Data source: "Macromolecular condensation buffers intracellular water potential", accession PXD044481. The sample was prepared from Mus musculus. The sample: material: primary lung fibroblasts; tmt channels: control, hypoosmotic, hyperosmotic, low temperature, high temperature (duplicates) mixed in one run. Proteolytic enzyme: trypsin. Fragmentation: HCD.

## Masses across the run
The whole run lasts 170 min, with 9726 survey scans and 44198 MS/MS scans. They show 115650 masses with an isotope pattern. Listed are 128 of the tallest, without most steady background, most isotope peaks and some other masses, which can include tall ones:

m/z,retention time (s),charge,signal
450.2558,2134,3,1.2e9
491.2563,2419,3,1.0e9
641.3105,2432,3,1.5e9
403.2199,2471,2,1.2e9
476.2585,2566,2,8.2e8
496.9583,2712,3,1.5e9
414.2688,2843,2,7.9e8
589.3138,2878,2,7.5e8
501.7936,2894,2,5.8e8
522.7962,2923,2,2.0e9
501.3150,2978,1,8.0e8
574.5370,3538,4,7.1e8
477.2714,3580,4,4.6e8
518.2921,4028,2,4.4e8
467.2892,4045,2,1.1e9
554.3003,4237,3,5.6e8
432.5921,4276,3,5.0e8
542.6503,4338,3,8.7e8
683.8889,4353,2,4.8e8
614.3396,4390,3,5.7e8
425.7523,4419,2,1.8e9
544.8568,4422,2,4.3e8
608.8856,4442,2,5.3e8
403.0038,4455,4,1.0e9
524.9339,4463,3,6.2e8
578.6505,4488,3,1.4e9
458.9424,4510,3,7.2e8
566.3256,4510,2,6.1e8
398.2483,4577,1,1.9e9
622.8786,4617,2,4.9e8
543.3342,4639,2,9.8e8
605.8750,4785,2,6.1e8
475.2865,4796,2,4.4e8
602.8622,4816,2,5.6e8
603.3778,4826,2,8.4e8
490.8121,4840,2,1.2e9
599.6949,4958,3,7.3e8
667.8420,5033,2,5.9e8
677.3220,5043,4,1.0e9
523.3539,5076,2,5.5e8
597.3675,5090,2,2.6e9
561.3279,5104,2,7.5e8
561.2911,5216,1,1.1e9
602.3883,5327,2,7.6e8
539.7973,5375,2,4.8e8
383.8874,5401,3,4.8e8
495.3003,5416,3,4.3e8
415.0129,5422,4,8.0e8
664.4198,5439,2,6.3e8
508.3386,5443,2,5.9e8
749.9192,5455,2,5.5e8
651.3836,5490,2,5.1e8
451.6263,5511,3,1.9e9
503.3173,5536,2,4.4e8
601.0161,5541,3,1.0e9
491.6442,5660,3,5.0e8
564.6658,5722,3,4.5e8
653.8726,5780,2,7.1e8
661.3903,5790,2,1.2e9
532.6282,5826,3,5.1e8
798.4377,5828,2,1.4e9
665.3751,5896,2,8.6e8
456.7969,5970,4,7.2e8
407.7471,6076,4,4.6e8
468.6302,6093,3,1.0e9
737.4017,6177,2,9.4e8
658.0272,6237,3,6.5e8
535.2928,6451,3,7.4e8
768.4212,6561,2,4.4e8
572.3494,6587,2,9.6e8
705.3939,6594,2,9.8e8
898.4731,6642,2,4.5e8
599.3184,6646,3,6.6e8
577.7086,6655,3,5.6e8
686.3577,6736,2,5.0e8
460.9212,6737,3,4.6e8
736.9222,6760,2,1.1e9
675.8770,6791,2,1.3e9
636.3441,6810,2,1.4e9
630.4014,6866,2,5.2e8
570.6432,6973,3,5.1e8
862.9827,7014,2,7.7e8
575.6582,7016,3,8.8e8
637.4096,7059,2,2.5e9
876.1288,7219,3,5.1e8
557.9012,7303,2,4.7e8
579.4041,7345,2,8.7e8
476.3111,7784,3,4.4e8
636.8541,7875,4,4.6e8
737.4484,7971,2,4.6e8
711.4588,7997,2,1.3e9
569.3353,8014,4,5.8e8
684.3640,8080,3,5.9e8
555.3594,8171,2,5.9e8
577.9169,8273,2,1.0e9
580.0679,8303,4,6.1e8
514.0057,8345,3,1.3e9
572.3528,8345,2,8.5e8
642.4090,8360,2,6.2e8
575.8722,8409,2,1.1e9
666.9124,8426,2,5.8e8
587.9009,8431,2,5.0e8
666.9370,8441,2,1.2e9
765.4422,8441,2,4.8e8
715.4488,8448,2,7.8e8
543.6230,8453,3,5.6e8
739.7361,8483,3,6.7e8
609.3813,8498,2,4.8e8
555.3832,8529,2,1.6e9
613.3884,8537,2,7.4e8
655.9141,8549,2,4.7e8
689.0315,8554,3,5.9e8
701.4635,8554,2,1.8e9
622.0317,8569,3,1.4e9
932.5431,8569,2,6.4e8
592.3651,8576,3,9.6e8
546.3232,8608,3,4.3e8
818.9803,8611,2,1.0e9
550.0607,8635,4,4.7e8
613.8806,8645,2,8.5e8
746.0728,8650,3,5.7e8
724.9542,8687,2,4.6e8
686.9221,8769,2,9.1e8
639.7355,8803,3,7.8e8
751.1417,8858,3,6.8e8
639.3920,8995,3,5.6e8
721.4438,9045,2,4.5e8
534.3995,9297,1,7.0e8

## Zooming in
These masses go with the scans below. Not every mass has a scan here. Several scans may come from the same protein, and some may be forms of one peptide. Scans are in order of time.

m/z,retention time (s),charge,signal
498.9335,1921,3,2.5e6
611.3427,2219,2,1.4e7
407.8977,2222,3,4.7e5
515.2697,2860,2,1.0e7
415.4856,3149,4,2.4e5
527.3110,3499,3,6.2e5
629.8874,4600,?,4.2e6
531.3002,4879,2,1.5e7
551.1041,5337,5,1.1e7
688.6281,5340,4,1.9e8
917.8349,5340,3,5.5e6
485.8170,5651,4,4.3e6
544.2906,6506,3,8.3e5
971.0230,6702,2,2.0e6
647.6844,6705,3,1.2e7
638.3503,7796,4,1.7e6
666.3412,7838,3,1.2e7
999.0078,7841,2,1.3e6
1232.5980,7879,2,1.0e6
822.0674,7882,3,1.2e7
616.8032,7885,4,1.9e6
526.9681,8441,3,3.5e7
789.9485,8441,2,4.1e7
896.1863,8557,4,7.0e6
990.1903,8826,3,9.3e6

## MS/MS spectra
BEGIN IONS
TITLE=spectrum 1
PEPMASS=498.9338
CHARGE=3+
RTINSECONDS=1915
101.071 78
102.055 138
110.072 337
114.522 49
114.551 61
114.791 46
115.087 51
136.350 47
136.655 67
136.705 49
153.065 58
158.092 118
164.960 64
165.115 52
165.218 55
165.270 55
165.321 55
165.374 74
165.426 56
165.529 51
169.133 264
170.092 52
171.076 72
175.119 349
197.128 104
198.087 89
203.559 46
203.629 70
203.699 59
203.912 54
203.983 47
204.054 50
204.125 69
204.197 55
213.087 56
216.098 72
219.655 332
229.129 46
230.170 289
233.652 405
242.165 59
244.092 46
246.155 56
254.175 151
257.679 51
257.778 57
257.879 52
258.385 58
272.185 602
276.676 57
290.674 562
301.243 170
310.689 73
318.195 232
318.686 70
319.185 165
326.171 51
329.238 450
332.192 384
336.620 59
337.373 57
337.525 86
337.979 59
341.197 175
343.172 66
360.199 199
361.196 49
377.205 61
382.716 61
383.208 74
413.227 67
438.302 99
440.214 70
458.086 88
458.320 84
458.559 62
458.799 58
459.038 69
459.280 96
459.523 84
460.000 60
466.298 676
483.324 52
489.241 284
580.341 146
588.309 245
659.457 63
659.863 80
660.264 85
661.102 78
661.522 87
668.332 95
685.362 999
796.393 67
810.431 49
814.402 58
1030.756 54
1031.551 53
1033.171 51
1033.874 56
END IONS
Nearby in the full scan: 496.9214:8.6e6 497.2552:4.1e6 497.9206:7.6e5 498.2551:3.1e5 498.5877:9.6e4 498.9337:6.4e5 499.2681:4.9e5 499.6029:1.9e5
Match: (tmt)-VHNTEPVENAR
Estimated confidence: confident
Protein: Nucleobindin-2 (Nucb2, P81117)
Explained peaks:
102.055	immonium E
110.072	immonium H
158.092	y1-NH3
169.133	internal PV-CO
175.119	y1
197.128	internal PV
198.087	internal NT-H2O
216.098	internal NT
229.129	y2-NH3
230.170	whole tag
233.652	b2(2+)
244.092	internal EN
246.155	y2
290.674	b3(2+)
301.243	a1
326.171	internal EPV
329.238	b1
332.192	b4-H2O(2+)
341.197	b4(2+)
343.172	y3-NH3
360.199	y3
438.302	a2
440.214	internal PVEN
466.298	b2
489.241	y4
580.341	b3
588.309	y5
668.332	y6-NH3
685.362	y6
796.393	y7-H2O
810.431	b5
814.402	y7

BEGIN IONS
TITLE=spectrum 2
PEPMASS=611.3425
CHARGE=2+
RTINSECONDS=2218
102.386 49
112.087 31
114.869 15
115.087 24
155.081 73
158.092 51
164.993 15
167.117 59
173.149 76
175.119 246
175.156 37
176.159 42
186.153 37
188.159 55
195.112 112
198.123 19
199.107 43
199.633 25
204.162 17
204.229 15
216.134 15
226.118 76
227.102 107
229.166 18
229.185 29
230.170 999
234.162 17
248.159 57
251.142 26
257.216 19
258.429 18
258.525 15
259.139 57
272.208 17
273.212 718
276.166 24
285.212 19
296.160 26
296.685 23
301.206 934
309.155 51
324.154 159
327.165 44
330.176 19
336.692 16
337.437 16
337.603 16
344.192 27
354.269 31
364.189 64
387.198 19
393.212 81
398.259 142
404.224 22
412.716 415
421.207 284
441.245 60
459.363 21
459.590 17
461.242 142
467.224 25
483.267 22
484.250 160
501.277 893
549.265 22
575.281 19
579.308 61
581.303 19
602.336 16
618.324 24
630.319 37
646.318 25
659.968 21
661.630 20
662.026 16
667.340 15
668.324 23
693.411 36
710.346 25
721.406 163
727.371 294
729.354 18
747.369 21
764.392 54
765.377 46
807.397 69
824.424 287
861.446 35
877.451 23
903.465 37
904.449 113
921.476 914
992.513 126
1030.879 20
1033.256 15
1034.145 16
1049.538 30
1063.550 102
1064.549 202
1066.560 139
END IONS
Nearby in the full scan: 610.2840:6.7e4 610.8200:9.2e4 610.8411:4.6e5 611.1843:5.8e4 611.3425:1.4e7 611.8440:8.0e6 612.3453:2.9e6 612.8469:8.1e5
Match: (tmt)-APPPEPGATR
Estimated confidence: confident
Protein: Ran-binding protein 3 (Ranbp3, Q9CT10)
Explained peaks:
112.087	immonium R-NH3
155.081	internal PG
158.092	y1-NH3
167.117	internal PP-CO
175.119	y1
195.112	internal PP
199.107	internal PE-CO
226.118	internal PGA
227.102	internal PE
230.170	whole tag
251.142	y5(2+)
259.139	y2-NH3
273.212	a1
276.166	y2
301.206	b1
324.154	internal PPE
327.165	internal PGAT
330.176	y3-NH3
364.189	y7(2+)
387.198	y4-NH3
398.259	b2
404.224	y4
412.716	y8(2+)
421.207	internal PPPE
461.242	y9(2+)
483.267	y5-H2O
484.250	y5-NH3
501.277	y5
549.265	internal PPEPGA
575.281	internal PPPEPG
602.336	precursor-H2O(2+)
630.319	y6
693.411	a5
710.346	y7-NH3
721.406	b5
727.371	y7
807.397	y8-NH3
824.424	y8
903.465	y9-H2O
904.449	y9-NH3
921.476	y9

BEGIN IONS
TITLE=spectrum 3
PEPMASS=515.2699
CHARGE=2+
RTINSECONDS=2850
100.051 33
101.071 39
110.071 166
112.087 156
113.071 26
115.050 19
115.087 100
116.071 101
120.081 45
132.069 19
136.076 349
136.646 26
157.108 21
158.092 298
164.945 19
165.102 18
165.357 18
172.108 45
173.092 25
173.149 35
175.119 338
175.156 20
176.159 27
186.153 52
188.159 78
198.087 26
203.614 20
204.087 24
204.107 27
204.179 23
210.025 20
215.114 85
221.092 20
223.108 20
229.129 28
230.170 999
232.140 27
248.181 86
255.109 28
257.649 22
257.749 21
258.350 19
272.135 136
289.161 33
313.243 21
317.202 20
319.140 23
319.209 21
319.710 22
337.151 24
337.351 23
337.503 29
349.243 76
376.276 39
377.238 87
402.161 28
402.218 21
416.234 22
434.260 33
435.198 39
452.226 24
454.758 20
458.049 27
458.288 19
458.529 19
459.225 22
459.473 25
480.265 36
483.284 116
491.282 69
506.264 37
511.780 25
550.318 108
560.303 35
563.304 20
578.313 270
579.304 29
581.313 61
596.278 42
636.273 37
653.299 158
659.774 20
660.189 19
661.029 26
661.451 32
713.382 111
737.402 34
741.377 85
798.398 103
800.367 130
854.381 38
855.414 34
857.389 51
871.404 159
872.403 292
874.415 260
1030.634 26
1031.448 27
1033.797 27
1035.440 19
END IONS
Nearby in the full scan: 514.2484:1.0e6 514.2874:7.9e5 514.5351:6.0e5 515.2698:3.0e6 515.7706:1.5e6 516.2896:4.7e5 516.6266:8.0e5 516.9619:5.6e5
Match: (tmt)-FGGSYGGR
Estimated confidence: confident
Protein: DBIRD complex subunit ZNF326 (Znf326, O88291)
Explained peaks:
112.087	immonium R-NH3
120.081	immonium F
136.076	immonium Y
157.108	y1-H2O
158.092	y1-NH3
175.119	y1
215.114	y2-NH3
230.170	whole tag
232.140	y2
272.135	y3-NH3
289.161	y3
349.243	a1
377.238	b1
434.260	b2
435.198	y4-NH3
452.226	y4
491.282	b3
506.264	precursor-H2O(2+)
550.318	a4
560.303	b4-H2O
578.313	b4
596.278	y6
636.273	y7-NH3
653.299	y7
713.382	a5
741.377	b5
798.398	b6
855.414	b7

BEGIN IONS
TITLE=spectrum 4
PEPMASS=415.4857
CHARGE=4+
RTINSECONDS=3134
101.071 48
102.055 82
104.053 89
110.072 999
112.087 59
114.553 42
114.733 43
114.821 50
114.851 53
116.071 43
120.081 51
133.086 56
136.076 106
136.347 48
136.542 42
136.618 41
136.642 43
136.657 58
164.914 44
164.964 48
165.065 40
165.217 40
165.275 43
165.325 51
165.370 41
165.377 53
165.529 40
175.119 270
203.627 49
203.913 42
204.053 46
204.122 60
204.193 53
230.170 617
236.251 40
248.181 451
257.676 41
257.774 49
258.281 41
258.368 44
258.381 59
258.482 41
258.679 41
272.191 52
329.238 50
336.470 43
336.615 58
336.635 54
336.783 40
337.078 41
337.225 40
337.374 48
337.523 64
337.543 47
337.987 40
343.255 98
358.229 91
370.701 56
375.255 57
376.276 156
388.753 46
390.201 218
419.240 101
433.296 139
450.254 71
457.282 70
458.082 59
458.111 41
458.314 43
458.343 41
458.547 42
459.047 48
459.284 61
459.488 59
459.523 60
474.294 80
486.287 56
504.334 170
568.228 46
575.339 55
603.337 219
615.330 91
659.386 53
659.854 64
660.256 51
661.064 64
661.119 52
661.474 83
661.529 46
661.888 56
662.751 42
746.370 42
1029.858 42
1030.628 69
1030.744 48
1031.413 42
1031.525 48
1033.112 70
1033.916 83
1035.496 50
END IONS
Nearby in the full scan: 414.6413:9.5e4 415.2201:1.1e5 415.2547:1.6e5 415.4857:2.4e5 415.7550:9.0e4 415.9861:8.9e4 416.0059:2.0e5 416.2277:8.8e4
Match: (tmt)-QQEMHK(tmt)PFR
Estimated confidence: confident
Protein: Rho GTPase-activating protein 21 (Arhgap21, Q6DFV3)
Explained peaks:
101.071	immonium Q
102.055	immonium E
104.053	immonium M
110.072	immonium H
112.087	immonium R-NH3
120.081	immonium F
175.119	y1
230.170	whole tag
358.229	b1
388.753	y4(2+)
419.240	y3
457.282	y5(2+)
486.287	b2
615.330	b3
746.370	b4

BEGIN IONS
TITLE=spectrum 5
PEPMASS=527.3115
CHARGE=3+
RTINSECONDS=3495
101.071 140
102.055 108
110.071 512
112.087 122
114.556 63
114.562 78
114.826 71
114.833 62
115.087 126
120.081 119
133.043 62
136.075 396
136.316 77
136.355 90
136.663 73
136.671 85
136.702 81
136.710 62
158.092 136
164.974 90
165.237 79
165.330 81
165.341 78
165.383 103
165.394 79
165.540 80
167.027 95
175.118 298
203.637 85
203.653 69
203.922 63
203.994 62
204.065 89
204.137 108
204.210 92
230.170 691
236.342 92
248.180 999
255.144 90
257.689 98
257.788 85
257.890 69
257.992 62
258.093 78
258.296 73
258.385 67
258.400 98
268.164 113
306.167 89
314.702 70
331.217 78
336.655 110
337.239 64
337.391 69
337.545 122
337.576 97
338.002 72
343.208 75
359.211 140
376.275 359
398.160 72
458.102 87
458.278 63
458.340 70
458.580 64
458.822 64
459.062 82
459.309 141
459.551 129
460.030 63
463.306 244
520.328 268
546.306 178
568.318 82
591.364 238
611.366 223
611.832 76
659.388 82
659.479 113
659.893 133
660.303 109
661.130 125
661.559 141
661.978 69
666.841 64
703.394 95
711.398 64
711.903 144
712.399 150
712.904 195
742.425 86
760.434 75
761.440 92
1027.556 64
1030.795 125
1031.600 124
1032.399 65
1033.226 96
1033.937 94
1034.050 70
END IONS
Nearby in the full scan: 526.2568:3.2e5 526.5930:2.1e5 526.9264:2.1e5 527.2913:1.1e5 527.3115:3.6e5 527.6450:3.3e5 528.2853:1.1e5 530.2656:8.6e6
Match: (tmt)-EIRPTYAGSK(tmt)
Estimated confidence: leaning
Protein: Cyclin-dependent kinase 2-associated protein 1 (Cdk2ap1, O35207) (or a close relative), if the peptide is right
Explained peaks:
102.055	immonium E
112.087	immonium R-NH3
136.075	immonium Y
230.170	whole tag
314.702	b3(2+)
331.217	a1
359.211	b1
376.275	y1
463.306	y2
520.328	y3
546.306	y8-NH3(2+)
591.364	y4

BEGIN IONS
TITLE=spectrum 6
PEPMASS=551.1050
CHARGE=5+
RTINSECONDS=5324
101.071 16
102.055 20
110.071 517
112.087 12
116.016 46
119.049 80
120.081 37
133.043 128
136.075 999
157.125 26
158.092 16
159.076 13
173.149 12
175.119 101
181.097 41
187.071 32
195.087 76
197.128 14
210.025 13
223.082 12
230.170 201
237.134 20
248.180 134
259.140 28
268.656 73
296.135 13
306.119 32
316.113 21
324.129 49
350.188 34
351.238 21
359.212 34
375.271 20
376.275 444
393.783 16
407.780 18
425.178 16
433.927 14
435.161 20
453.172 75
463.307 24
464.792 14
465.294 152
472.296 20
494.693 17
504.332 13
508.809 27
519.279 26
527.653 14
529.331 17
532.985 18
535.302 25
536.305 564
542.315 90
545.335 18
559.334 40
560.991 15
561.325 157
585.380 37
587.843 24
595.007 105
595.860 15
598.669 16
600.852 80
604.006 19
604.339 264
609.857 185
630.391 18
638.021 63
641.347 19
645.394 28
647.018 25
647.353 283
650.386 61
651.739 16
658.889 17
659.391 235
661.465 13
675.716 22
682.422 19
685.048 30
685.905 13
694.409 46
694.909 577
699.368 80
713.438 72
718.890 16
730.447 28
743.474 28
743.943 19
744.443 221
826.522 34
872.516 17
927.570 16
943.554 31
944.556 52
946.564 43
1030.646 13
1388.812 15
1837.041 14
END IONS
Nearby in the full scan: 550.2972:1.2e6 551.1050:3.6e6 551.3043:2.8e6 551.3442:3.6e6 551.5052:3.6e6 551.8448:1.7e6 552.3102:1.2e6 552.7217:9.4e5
Match: (tmt)-K(tmt)NLDSTTVAVHGEEIYC(cam)K(tmt)
Estimated confidence: confident
Protein: Cysteine and glycine-rich protein 1 (Csrp1, P97315)
Explained peaks:
102.055	immonium E
110.071	immonium H
133.043	immonium C(cam)
136.075	immonium Y
159.076	internal GE-CO
187.071	internal GE
195.087	internal HG
230.170	whole tag
237.134	internal VH
268.656	y2(2+)
306.119	internal HGE-H2O
316.113	internal GEE
324.129	internal HGE
350.188	y3(2+)
351.238	b2(2+)
376.275	y1
407.780	b3(2+)
453.172	internal HGEE
465.294	b4(2+)
508.809	b5(2+)
519.279	y2-NH3
536.305	y2
542.315	b11(3+)
559.334	b6(2+)
561.325	b12(3+)
600.852	b7-H2O(2+)
604.339	b13(3+)
609.857	b7(2+)
647.353	b14(3+)
650.386	b8-H2O(2+)
659.391	b8(2+)
685.048	b15(3+)
685.905	b9-H2O(2+)
694.909	b9(2+)
699.368	y3
744.443	b10(2+)
1388.812	b9
Probably mixed in: (tmt)-ELIQLTR [z=2] - y1 175.119, b2 472.296, b3 585.380, y5 630.391, b4 713.438, y6 743.474, b5 826.522, b6 927.570

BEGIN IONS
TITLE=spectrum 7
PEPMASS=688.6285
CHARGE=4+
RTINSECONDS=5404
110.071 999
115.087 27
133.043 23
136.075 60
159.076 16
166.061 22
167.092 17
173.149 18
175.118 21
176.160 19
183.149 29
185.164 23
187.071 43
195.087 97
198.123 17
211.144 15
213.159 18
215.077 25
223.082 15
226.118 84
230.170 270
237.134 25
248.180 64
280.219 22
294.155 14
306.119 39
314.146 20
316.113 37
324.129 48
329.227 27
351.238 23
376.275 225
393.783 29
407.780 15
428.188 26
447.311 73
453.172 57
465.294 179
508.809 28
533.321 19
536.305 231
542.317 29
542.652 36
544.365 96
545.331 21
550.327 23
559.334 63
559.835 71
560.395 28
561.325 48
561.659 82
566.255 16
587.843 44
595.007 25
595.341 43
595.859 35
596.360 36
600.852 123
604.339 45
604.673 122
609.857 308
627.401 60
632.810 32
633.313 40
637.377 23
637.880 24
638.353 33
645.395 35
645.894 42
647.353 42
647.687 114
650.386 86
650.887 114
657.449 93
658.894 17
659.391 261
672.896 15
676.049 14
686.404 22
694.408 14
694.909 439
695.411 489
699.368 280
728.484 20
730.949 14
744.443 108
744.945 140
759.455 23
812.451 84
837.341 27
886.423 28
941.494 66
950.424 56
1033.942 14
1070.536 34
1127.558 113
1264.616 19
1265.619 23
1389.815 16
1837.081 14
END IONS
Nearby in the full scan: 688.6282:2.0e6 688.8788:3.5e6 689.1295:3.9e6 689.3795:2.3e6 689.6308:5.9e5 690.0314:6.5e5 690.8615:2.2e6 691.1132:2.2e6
Same neutral mass as scan 6, in a different charge state. The peaks in common include that scan's b10(2+), b11(3+), b12(3+), b13(3+), b14(3+), y1, y2 and y3.
Match: (tmt)-K(tmt)NLDSTTVAVHGEEIYC(cam)K(tmt)
Estimated confidence: confident
Protein: Cysteine and glycine-rich protein 1 (Csrp1, P97315)
Explained peaks:
110.071	immonium H
133.043	immonium C(cam)
136.075	immonium Y
159.076	internal GE-CO
167.092	internal HG-CO
187.071	internal GE
195.087	internal HG
230.170	whole tag
237.134	internal VH
294.155	internal VHG
306.119	internal HGE-H2O
316.113	internal GEE
324.129	internal HGE
351.238	b2(2+)
376.275	y1
407.780	b3(2+)
453.172	internal HGEE
465.294	b4(2+)
508.809	b5(2+)
536.305	y2
542.317	b11(3+)
542.652	b11(3+) 13C
550.327	b6-H2O(2+)
559.334	b6(2+)
559.835	b6(2+) 13C
561.325	b12(3+)
561.659	b12(3+) 13C
600.852	b7-H2O(2+)
604.339	b13(3+)
609.857	b7(2+)
632.810	y8(2+)
633.313	y8(2+) 13C
647.353	b14(3+)
650.386	b8-H2O(2+)
650.887	b8-H2O(2+) 13C
659.391	b8(2+)
694.909	b9(2+)
695.411	b9(2+) 13C
699.368	y3
744.443	b10(2+)
744.945	b10(2+) 13C
812.451	y4
941.494	y5
1070.536	y6
1127.558	y7
1264.616	y8
1265.619	y8 13C

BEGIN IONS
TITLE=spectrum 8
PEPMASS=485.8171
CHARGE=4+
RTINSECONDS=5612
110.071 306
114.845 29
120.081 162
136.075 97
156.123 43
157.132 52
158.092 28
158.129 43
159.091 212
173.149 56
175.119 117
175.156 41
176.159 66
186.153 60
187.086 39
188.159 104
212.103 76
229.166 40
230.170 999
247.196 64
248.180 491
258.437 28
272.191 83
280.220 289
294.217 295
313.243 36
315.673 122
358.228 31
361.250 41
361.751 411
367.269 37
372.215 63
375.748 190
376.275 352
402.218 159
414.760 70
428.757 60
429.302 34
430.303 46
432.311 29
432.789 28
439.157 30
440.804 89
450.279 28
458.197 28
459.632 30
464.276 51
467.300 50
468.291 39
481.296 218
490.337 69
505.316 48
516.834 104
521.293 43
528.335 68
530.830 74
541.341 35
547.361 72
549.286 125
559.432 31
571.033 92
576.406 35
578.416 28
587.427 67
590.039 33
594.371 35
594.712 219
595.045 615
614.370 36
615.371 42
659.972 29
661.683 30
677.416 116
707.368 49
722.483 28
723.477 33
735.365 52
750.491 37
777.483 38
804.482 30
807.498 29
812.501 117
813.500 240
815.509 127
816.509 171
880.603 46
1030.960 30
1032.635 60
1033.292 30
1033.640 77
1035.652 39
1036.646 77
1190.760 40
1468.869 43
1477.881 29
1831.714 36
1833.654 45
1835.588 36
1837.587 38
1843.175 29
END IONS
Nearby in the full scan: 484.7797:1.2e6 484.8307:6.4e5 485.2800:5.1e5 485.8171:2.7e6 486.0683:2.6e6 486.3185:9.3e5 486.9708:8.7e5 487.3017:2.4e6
Match: (tmt)-K(tmt)YPNVFK(tmt)K(tmt)
Estimated confidence: confident
Protein: S-adenosylhomocysteine hydrolase-like protein 1 (Ahcyl1, Q80SW1)
Explained peaks:
120.081	immonium F
136.075	immonium Y
230.170	whole tag
294.217	b1(2+)
367.269	y2(2+)
375.748	b2(2+)
376.275	y1
440.804	y3(2+)
481.296	b4(2+)
490.337	y4(2+)
530.830	b5(2+)
547.361	y5(2+)
559.432	a1
587.427	b1
677.416	y7(2+)
750.491	b2
880.603	y3
1190.760	y6

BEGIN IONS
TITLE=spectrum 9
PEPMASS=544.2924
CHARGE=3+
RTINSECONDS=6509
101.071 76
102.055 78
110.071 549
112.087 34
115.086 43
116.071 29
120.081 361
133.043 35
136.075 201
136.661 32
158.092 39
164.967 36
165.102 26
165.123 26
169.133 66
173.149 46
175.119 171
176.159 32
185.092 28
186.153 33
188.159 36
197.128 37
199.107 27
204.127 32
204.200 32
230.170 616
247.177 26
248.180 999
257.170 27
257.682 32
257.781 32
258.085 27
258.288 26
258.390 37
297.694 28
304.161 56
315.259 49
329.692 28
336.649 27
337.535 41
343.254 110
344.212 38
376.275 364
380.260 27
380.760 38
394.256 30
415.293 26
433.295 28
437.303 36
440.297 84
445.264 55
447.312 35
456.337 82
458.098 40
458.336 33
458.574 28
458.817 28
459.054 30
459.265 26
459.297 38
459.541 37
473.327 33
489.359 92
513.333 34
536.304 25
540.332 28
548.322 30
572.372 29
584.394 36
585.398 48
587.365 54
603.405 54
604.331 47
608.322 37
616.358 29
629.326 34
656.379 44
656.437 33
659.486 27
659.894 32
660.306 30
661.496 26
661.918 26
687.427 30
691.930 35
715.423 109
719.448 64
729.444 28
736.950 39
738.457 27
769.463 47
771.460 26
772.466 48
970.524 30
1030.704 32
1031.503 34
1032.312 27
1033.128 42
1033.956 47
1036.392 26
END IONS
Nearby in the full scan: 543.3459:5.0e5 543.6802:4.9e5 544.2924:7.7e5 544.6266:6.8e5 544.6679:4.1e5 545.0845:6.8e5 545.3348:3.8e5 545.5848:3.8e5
Match: unidentified

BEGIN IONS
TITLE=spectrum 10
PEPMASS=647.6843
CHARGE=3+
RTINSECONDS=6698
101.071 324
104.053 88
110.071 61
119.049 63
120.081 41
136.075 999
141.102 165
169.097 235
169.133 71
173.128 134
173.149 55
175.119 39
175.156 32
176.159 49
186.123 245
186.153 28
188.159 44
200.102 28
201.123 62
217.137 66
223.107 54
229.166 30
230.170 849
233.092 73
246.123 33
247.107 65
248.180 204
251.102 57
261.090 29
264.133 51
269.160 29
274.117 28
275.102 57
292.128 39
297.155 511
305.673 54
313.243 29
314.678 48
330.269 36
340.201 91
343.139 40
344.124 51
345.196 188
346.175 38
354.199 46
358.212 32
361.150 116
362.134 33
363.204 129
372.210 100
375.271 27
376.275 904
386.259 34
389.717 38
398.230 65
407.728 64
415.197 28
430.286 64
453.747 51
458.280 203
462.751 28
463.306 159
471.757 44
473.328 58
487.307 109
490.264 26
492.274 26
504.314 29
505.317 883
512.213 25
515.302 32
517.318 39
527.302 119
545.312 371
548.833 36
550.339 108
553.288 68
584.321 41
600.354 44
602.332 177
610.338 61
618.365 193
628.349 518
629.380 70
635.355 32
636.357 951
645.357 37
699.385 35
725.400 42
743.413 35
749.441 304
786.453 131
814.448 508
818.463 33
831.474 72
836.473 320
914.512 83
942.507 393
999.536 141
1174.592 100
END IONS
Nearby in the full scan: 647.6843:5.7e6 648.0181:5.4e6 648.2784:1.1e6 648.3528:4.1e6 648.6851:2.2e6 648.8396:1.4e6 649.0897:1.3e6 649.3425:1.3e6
Match: (tmt)-DLSTPAQYSLMEK(tmt)
Estimated confidence: confident
Protein: Ras-related protein Rab-34 (Rab34, Q64008)
Explained peaks:
101.071	immonium Q
104.053	immonium M
136.075	immonium Y
141.102	internal PA-CO
169.097	internal PA
173.128	internal LS-CO
200.102	internal AQ
201.123	internal LS
223.107	internal YS-CO
230.170	whole tag
233.092	internal YS-H2O
251.102	internal YS
261.090	internal ME
264.133	internal QY-CO
292.128	internal QY
297.155	internal PAQ
345.196	b1
376.275	y1
430.286	a2
458.280	b2
487.307	y2-H2O
505.317	y2
517.318	a3
527.302	b3-H2O
545.312	b3
628.349	b4-H2O
636.357	y3
725.400	b5-H2O
743.413	b5
749.441	y4
786.453	a6
814.448	b6
818.463	y5-H2O
836.473	y5
914.512	a7
942.507	b7
999.536	y6
1174.592	b9-H2O

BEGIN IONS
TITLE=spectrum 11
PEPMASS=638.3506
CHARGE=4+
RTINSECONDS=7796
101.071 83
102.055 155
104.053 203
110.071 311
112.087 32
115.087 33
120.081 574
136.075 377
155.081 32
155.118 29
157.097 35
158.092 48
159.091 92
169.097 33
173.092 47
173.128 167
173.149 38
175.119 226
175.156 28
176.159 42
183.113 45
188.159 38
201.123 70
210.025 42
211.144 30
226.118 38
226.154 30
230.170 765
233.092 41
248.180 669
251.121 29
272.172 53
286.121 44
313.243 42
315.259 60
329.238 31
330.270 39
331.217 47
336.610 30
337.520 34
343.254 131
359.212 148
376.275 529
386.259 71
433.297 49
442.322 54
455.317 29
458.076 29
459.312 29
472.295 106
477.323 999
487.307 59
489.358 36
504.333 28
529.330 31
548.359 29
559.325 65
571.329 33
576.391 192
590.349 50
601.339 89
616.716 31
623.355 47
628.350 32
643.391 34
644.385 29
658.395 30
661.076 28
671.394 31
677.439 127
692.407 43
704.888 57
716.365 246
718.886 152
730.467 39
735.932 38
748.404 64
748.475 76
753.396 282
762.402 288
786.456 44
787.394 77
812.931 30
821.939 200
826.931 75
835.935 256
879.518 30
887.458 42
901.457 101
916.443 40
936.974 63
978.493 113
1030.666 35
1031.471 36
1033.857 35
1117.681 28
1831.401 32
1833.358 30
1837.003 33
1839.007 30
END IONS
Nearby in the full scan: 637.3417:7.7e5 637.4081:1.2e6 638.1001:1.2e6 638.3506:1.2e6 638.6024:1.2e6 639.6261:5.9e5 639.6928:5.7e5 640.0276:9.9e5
Match: (tmt)-EIEDAEK(tmt)YSFMATVTK(tmt) at M+1
Estimated confidence: confident
Protein: S-adenosylhomocysteine hydrolase-like protein 1 (Ahcyl1, Q80SW1)
Explained peaks:
102.055	immonium E
104.053	immonium M
120.081	immonium F
136.075	immonium Y
155.081	internal AT-H2O
173.092	internal AT
173.128	internal TV-CO
183.113	internal TV-H2O
201.123	internal TV
230.170	whole tag
331.217	a1
359.212	b1
376.275	y1
459.312	y2-H2O
472.295	b2
477.323	y2
487.307	internal EK(tmt)
576.391	y3
601.339	b3
628.350	b7-H2O(2+)
677.439	y4
716.365	b4
718.886	b8(2+)
730.467	y5-H2O
748.475	y5
753.396	b9-H2O(2+)
762.402	b9(2+)
826.931	b10-H2O(2+)
835.935	b10(2+)
879.518	y6
901.457	b11(2+)
916.443	b6
936.974	b12(2+)
978.493	b13-H2O(2+)

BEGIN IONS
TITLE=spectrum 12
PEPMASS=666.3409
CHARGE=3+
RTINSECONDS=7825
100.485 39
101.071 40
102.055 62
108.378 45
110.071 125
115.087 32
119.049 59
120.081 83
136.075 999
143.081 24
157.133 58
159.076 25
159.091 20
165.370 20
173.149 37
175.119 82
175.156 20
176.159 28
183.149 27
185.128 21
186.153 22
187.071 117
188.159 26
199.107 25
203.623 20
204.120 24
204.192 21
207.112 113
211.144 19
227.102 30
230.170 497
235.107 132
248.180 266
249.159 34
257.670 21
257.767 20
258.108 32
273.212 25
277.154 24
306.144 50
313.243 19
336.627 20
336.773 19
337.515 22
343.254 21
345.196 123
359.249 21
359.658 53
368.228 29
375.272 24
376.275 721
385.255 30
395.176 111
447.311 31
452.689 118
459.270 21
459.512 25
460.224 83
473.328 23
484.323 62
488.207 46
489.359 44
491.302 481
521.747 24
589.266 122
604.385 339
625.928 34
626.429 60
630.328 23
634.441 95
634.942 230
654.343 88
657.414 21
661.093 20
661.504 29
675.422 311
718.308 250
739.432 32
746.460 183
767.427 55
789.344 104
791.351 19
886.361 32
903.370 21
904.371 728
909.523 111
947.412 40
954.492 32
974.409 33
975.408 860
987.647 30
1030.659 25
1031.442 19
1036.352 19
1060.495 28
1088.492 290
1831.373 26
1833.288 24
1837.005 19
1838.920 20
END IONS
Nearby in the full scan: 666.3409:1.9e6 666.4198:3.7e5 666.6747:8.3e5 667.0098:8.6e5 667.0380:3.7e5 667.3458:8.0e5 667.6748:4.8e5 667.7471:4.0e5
Match: (tmt)-DDEEADAIYAALDK(tmt)
Estimated confidence: confident
Protein: Pre-mRNA-processing factor 6 (Prpf6, Q91YR7)
Explained peaks:
102.055	immonium E
115.087	internal AA-CO
136.075	immonium Y
143.081	internal AA
157.133	internal AI-CO
159.076	internal AD-CO
185.128	internal AI
187.071	internal AD
207.112	internal YA-CO
230.170	whole tag
235.107	internal YA
249.159	internal IY-CO
258.108	internal ADA
277.154	internal IY
306.144	internal YAA
345.196	b1
359.249	y1-NH3
376.275	y1
460.224	b2
491.302	y2
589.266	b3
604.385	y3
657.414	y4-H2O
675.422	y4
718.308	b4
746.460	y5
789.344	b5
886.361	b6-H2O
904.371	b6
909.523	y6
947.412	a7
975.408	b7
1060.495	a8
1088.492	b8

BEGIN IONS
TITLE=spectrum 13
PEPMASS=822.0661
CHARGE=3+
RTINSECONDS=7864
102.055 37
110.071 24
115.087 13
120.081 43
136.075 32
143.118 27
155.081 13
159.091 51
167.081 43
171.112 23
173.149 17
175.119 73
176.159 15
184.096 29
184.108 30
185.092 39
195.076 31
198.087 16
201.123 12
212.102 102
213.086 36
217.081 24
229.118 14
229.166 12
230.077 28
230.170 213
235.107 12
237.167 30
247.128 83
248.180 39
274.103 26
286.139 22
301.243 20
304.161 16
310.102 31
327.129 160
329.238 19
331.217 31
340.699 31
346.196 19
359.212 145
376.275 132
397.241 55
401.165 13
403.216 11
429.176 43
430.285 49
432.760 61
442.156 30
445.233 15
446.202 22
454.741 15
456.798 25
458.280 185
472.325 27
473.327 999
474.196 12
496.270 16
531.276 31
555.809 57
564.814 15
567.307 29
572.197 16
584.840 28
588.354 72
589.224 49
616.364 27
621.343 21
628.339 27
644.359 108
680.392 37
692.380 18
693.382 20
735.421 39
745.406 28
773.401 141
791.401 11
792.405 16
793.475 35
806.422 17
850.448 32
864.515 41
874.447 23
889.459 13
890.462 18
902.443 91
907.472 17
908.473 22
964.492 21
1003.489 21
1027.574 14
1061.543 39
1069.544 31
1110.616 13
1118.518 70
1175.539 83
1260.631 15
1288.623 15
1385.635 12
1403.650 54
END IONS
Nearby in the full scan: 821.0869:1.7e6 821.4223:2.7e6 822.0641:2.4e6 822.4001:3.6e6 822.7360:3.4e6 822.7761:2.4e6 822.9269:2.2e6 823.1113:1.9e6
Match: (tmt)-EVWEETDGLDPNDFDPK(tmt)
Estimated confidence: confident
Protein: Nucleobindin-2 (Nucb2, P81117)
Explained peaks:
102.055	immonium E
120.081	immonium F
143.118	internal GL-CO
159.091	immonium W
171.112	internal GL
184.108	internal PN-CO
185.092	internal DP-CO
201.123	internal LD-CO
212.102	internal PN
213.086	internal DP
217.081	internal TD
229.118	internal LD
230.077	internal ND
230.170	whole tag
237.167	y2(2+)
274.103	internal TDG
286.139	internal DGL
327.129	internal DPN
331.217	a1
359.212	b1
376.275	y1
401.165	internal DGLD
430.285	a2
442.156	internal DPND
458.280	b2
473.327	y2
474.196	internal PNDF
531.276	y7(2+)
588.354	y3
589.224	internal PNDFD
616.364	a3
644.359	b3
735.421	y4
745.406	a4
773.401	b4
850.448	y5
874.447	a5
902.443	b5
964.492	y6
1003.489	b6
1061.543	y7
1118.518	b7
1175.539	b8
1260.631	a9
1288.623	b9
1385.635	b10-H2O
1403.650	b10

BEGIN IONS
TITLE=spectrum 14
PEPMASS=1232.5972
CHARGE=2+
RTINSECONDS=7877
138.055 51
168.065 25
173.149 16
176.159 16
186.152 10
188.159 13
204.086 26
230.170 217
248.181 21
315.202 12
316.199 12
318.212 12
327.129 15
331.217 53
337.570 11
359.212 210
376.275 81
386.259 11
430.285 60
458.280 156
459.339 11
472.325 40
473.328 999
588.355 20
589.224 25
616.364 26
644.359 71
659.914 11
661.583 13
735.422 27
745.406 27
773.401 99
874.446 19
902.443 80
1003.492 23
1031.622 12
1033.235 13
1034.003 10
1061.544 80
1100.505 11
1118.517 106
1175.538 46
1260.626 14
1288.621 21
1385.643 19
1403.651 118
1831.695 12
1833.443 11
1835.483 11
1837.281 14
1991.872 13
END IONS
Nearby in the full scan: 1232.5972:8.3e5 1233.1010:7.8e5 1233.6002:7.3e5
The same neutral mass as scan 13, at another charge and at about the same time. Recurring here: that scan's b8, b9, b10, y1, y2, y3, y4 and y7.
Match: (tmt)-EVWEETDGLDPNDFDPK(tmt)
Estimated confidence: confident
Protein: Nucleobindin-2 (Nucb2, P81117)
Explained peaks:
230.170	whole tag
327.129	internal DPN
331.217	a1
359.212	b1
376.275	y1
430.285	a2
458.280	b2
473.328	y2
588.355	y3
589.224	internal PNDFD
616.364	a3
644.359	b3
735.422	y4
745.406	a4
773.401	b4
874.446	a5
902.443	b5
1003.492	b6
1061.544	y7
1100.505	b7-H2O
1118.517	b7
1175.538	b8
1260.626	a9
1288.621	b9
1385.643	b10-H2O
1403.651	b10
1991.872	b15

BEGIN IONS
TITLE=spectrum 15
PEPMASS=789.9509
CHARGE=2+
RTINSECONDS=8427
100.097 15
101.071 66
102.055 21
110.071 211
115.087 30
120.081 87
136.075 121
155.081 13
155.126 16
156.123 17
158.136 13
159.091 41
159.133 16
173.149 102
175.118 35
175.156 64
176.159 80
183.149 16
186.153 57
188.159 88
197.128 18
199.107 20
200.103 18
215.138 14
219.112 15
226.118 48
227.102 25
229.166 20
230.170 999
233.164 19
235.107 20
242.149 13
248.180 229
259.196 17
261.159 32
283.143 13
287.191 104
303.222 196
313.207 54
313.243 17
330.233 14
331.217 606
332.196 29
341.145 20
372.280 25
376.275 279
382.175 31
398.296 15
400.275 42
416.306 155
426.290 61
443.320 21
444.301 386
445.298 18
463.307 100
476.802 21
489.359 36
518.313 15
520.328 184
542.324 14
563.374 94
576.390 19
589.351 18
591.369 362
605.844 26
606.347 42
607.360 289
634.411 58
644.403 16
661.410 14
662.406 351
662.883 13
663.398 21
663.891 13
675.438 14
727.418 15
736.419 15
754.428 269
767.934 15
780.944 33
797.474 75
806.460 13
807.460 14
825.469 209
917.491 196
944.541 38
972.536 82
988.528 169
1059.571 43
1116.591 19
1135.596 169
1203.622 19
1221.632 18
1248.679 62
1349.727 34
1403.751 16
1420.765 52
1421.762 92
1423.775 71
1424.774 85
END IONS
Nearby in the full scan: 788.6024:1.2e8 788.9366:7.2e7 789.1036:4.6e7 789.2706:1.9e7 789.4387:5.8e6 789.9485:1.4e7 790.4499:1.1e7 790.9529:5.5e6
Match: (tmt)-TIFAYFSGSK(tmt)
Estimated confidence: confident
Protein: Thioredoxin domain-containing protein 17 (Txndc17, Q9CQM5)
Explained peaks:
120.081	immonium F
136.075	immonium Y
219.112	internal FA
230.170	whole tag
233.164	internal IF-CO
235.107	internal AY
261.159	internal IF
303.222	a1
331.217	b1
332.196	internal IFA
376.275	y1
382.175	internal FAY
416.306	a2
426.290	b2-H2O
444.301	b2
445.298	y2-H2O
463.307	y2
520.328	y3
563.374	a3
589.351	y4-H2O
591.369	b3
607.360	y4
634.411	a4
662.406	b4
736.419	y5-H2O
754.428	y5
780.944	precursor-H2O(2+)
797.474	a5
807.460	b5-H2O
825.469	b5
917.491	y6
944.541	a6
972.536	b6
988.528	y7
1059.571	b7
1116.591	b8
1135.596	y8
1203.622	b9
1248.679	y9

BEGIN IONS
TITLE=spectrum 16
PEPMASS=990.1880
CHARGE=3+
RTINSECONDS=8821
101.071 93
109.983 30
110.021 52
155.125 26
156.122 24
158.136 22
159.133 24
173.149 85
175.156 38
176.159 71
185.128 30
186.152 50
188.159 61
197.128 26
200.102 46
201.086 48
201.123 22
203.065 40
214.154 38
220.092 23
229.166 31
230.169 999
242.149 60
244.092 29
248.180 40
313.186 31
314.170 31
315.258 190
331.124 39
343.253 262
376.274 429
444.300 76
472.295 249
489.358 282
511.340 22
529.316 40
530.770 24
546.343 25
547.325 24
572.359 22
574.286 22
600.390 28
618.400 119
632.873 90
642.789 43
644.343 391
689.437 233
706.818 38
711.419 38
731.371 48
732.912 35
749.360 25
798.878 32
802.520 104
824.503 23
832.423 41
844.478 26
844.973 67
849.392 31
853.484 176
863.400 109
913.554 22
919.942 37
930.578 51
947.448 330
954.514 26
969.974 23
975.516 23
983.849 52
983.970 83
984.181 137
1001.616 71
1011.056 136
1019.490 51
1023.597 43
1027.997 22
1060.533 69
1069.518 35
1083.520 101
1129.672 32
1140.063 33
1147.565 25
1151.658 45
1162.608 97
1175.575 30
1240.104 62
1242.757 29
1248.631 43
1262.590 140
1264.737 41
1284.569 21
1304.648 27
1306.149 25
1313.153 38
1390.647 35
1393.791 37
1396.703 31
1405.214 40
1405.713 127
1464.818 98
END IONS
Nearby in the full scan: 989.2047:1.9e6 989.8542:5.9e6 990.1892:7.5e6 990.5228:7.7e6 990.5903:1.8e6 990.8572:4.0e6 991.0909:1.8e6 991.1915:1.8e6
Match: (tmt)-NNDGFLDEQELEALFTRELEK(tmt)
Estimated confidence: doubtful
Protein: Nucleobindin-2 (Nucb2, P81117), if the peptide is right
Explained peaks:
101.071	immonium Q
230.169	whole tag
376.274	y1
600.390	y3-H2O
618.400	y3
632.873	y8(2+)
732.912	y10(2+)
844.973	y12-H2O(2+)
984.181	precursor-H2O(3+)
1151.658	y7
1262.590	b9
1264.737	y8
1304.648	y20-NH3(2+)
1313.153	y20(2+)
1464.818	y10

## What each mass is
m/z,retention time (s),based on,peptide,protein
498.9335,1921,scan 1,(tmt)-VHNTEPVENAR,Nucb2
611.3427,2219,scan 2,(tmt)-APPPEPGATR,Ranbp3
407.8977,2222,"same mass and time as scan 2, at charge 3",(tmt)-APPPEPGATR,Ranbp3
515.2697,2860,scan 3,(tmt)-FGGSYGGR,Znf326
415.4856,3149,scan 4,(tmt)-QQEMHK(tmt)PFR,Arhgap21
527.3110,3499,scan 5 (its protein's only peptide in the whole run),(tmt)-EIRPTYAGSK(tmt) (uncertain),"Cdk2ap1 (or a close relative), if the peptide is right (rests on one peptide)"
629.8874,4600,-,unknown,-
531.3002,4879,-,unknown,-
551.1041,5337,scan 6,(tmt)-K(tmt)NLDSTTVAVHGEEIYC(cam)K(tmt),Csrp1
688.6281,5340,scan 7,(tmt)-K(tmt)NLDSTTVAVHGEEIYC(cam)K(tmt),Csrp1
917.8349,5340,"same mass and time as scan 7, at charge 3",(tmt)-K(tmt)NLDSTTVAVHGEEIYC(cam)K(tmt),Csrp1
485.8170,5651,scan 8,(tmt)-K(tmt)YPNVFK(tmt)K(tmt),Ahcyl1
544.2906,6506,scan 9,unknown,-
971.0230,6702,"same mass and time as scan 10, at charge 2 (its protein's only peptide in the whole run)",(tmt)-DLSTPAQYSLMEK(tmt),Rab34 (rests on one peptide)
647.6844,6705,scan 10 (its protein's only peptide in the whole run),(tmt)-DLSTPAQYSLMEK(tmt),Rab34 (rests on one peptide)
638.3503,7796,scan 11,(tmt)-EIEDAEK(tmt)YSFMATVTK(tmt) at M+1,Ahcyl1
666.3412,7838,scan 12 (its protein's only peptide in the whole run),(tmt)-DDEEADAIYAALDK(tmt),Prpf6 (rests on one peptide)
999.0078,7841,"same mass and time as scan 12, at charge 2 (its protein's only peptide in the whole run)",(tmt)-DDEEADAIYAALDK(tmt),Prpf6 (rests on one peptide)
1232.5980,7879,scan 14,(tmt)-EVWEETDGLDPNDFDPK(tmt),Nucb2
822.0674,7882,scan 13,(tmt)-EVWEETDGLDPNDFDPK(tmt),Nucb2
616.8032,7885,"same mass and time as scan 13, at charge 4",(tmt)-EVWEETDGLDPNDFDPK(tmt),Nucb2
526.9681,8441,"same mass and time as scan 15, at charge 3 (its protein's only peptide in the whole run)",(tmt)-TIFAYFSGSK(tmt),Txndc17 (rests on one peptide)
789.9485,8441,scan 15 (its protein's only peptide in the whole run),(tmt)-TIFAYFSGSK(tmt),Txndc17 (rests on one peptide)
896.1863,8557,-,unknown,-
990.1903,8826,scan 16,(tmt)-NNDGFLDEQELEALFTRELEK(tmt) (only a guess),"Nucb2, if the peptide is right"

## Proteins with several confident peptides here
- Scans 1, 13 and 14: 2 peptides of Nucleobindin-2 (Nucb2, P81117). These scans cover residues 34-44 and 231-247 of its 420 residues. Scan 16 may belong here too.
- Scans 8 and 11: 2 peptides of S-adenosylhomocysteine hydrolase-like protein 1 (Ahcyl1, Q80SW1). These scans cover residues 21-36 and 240-247 of its 530 residues.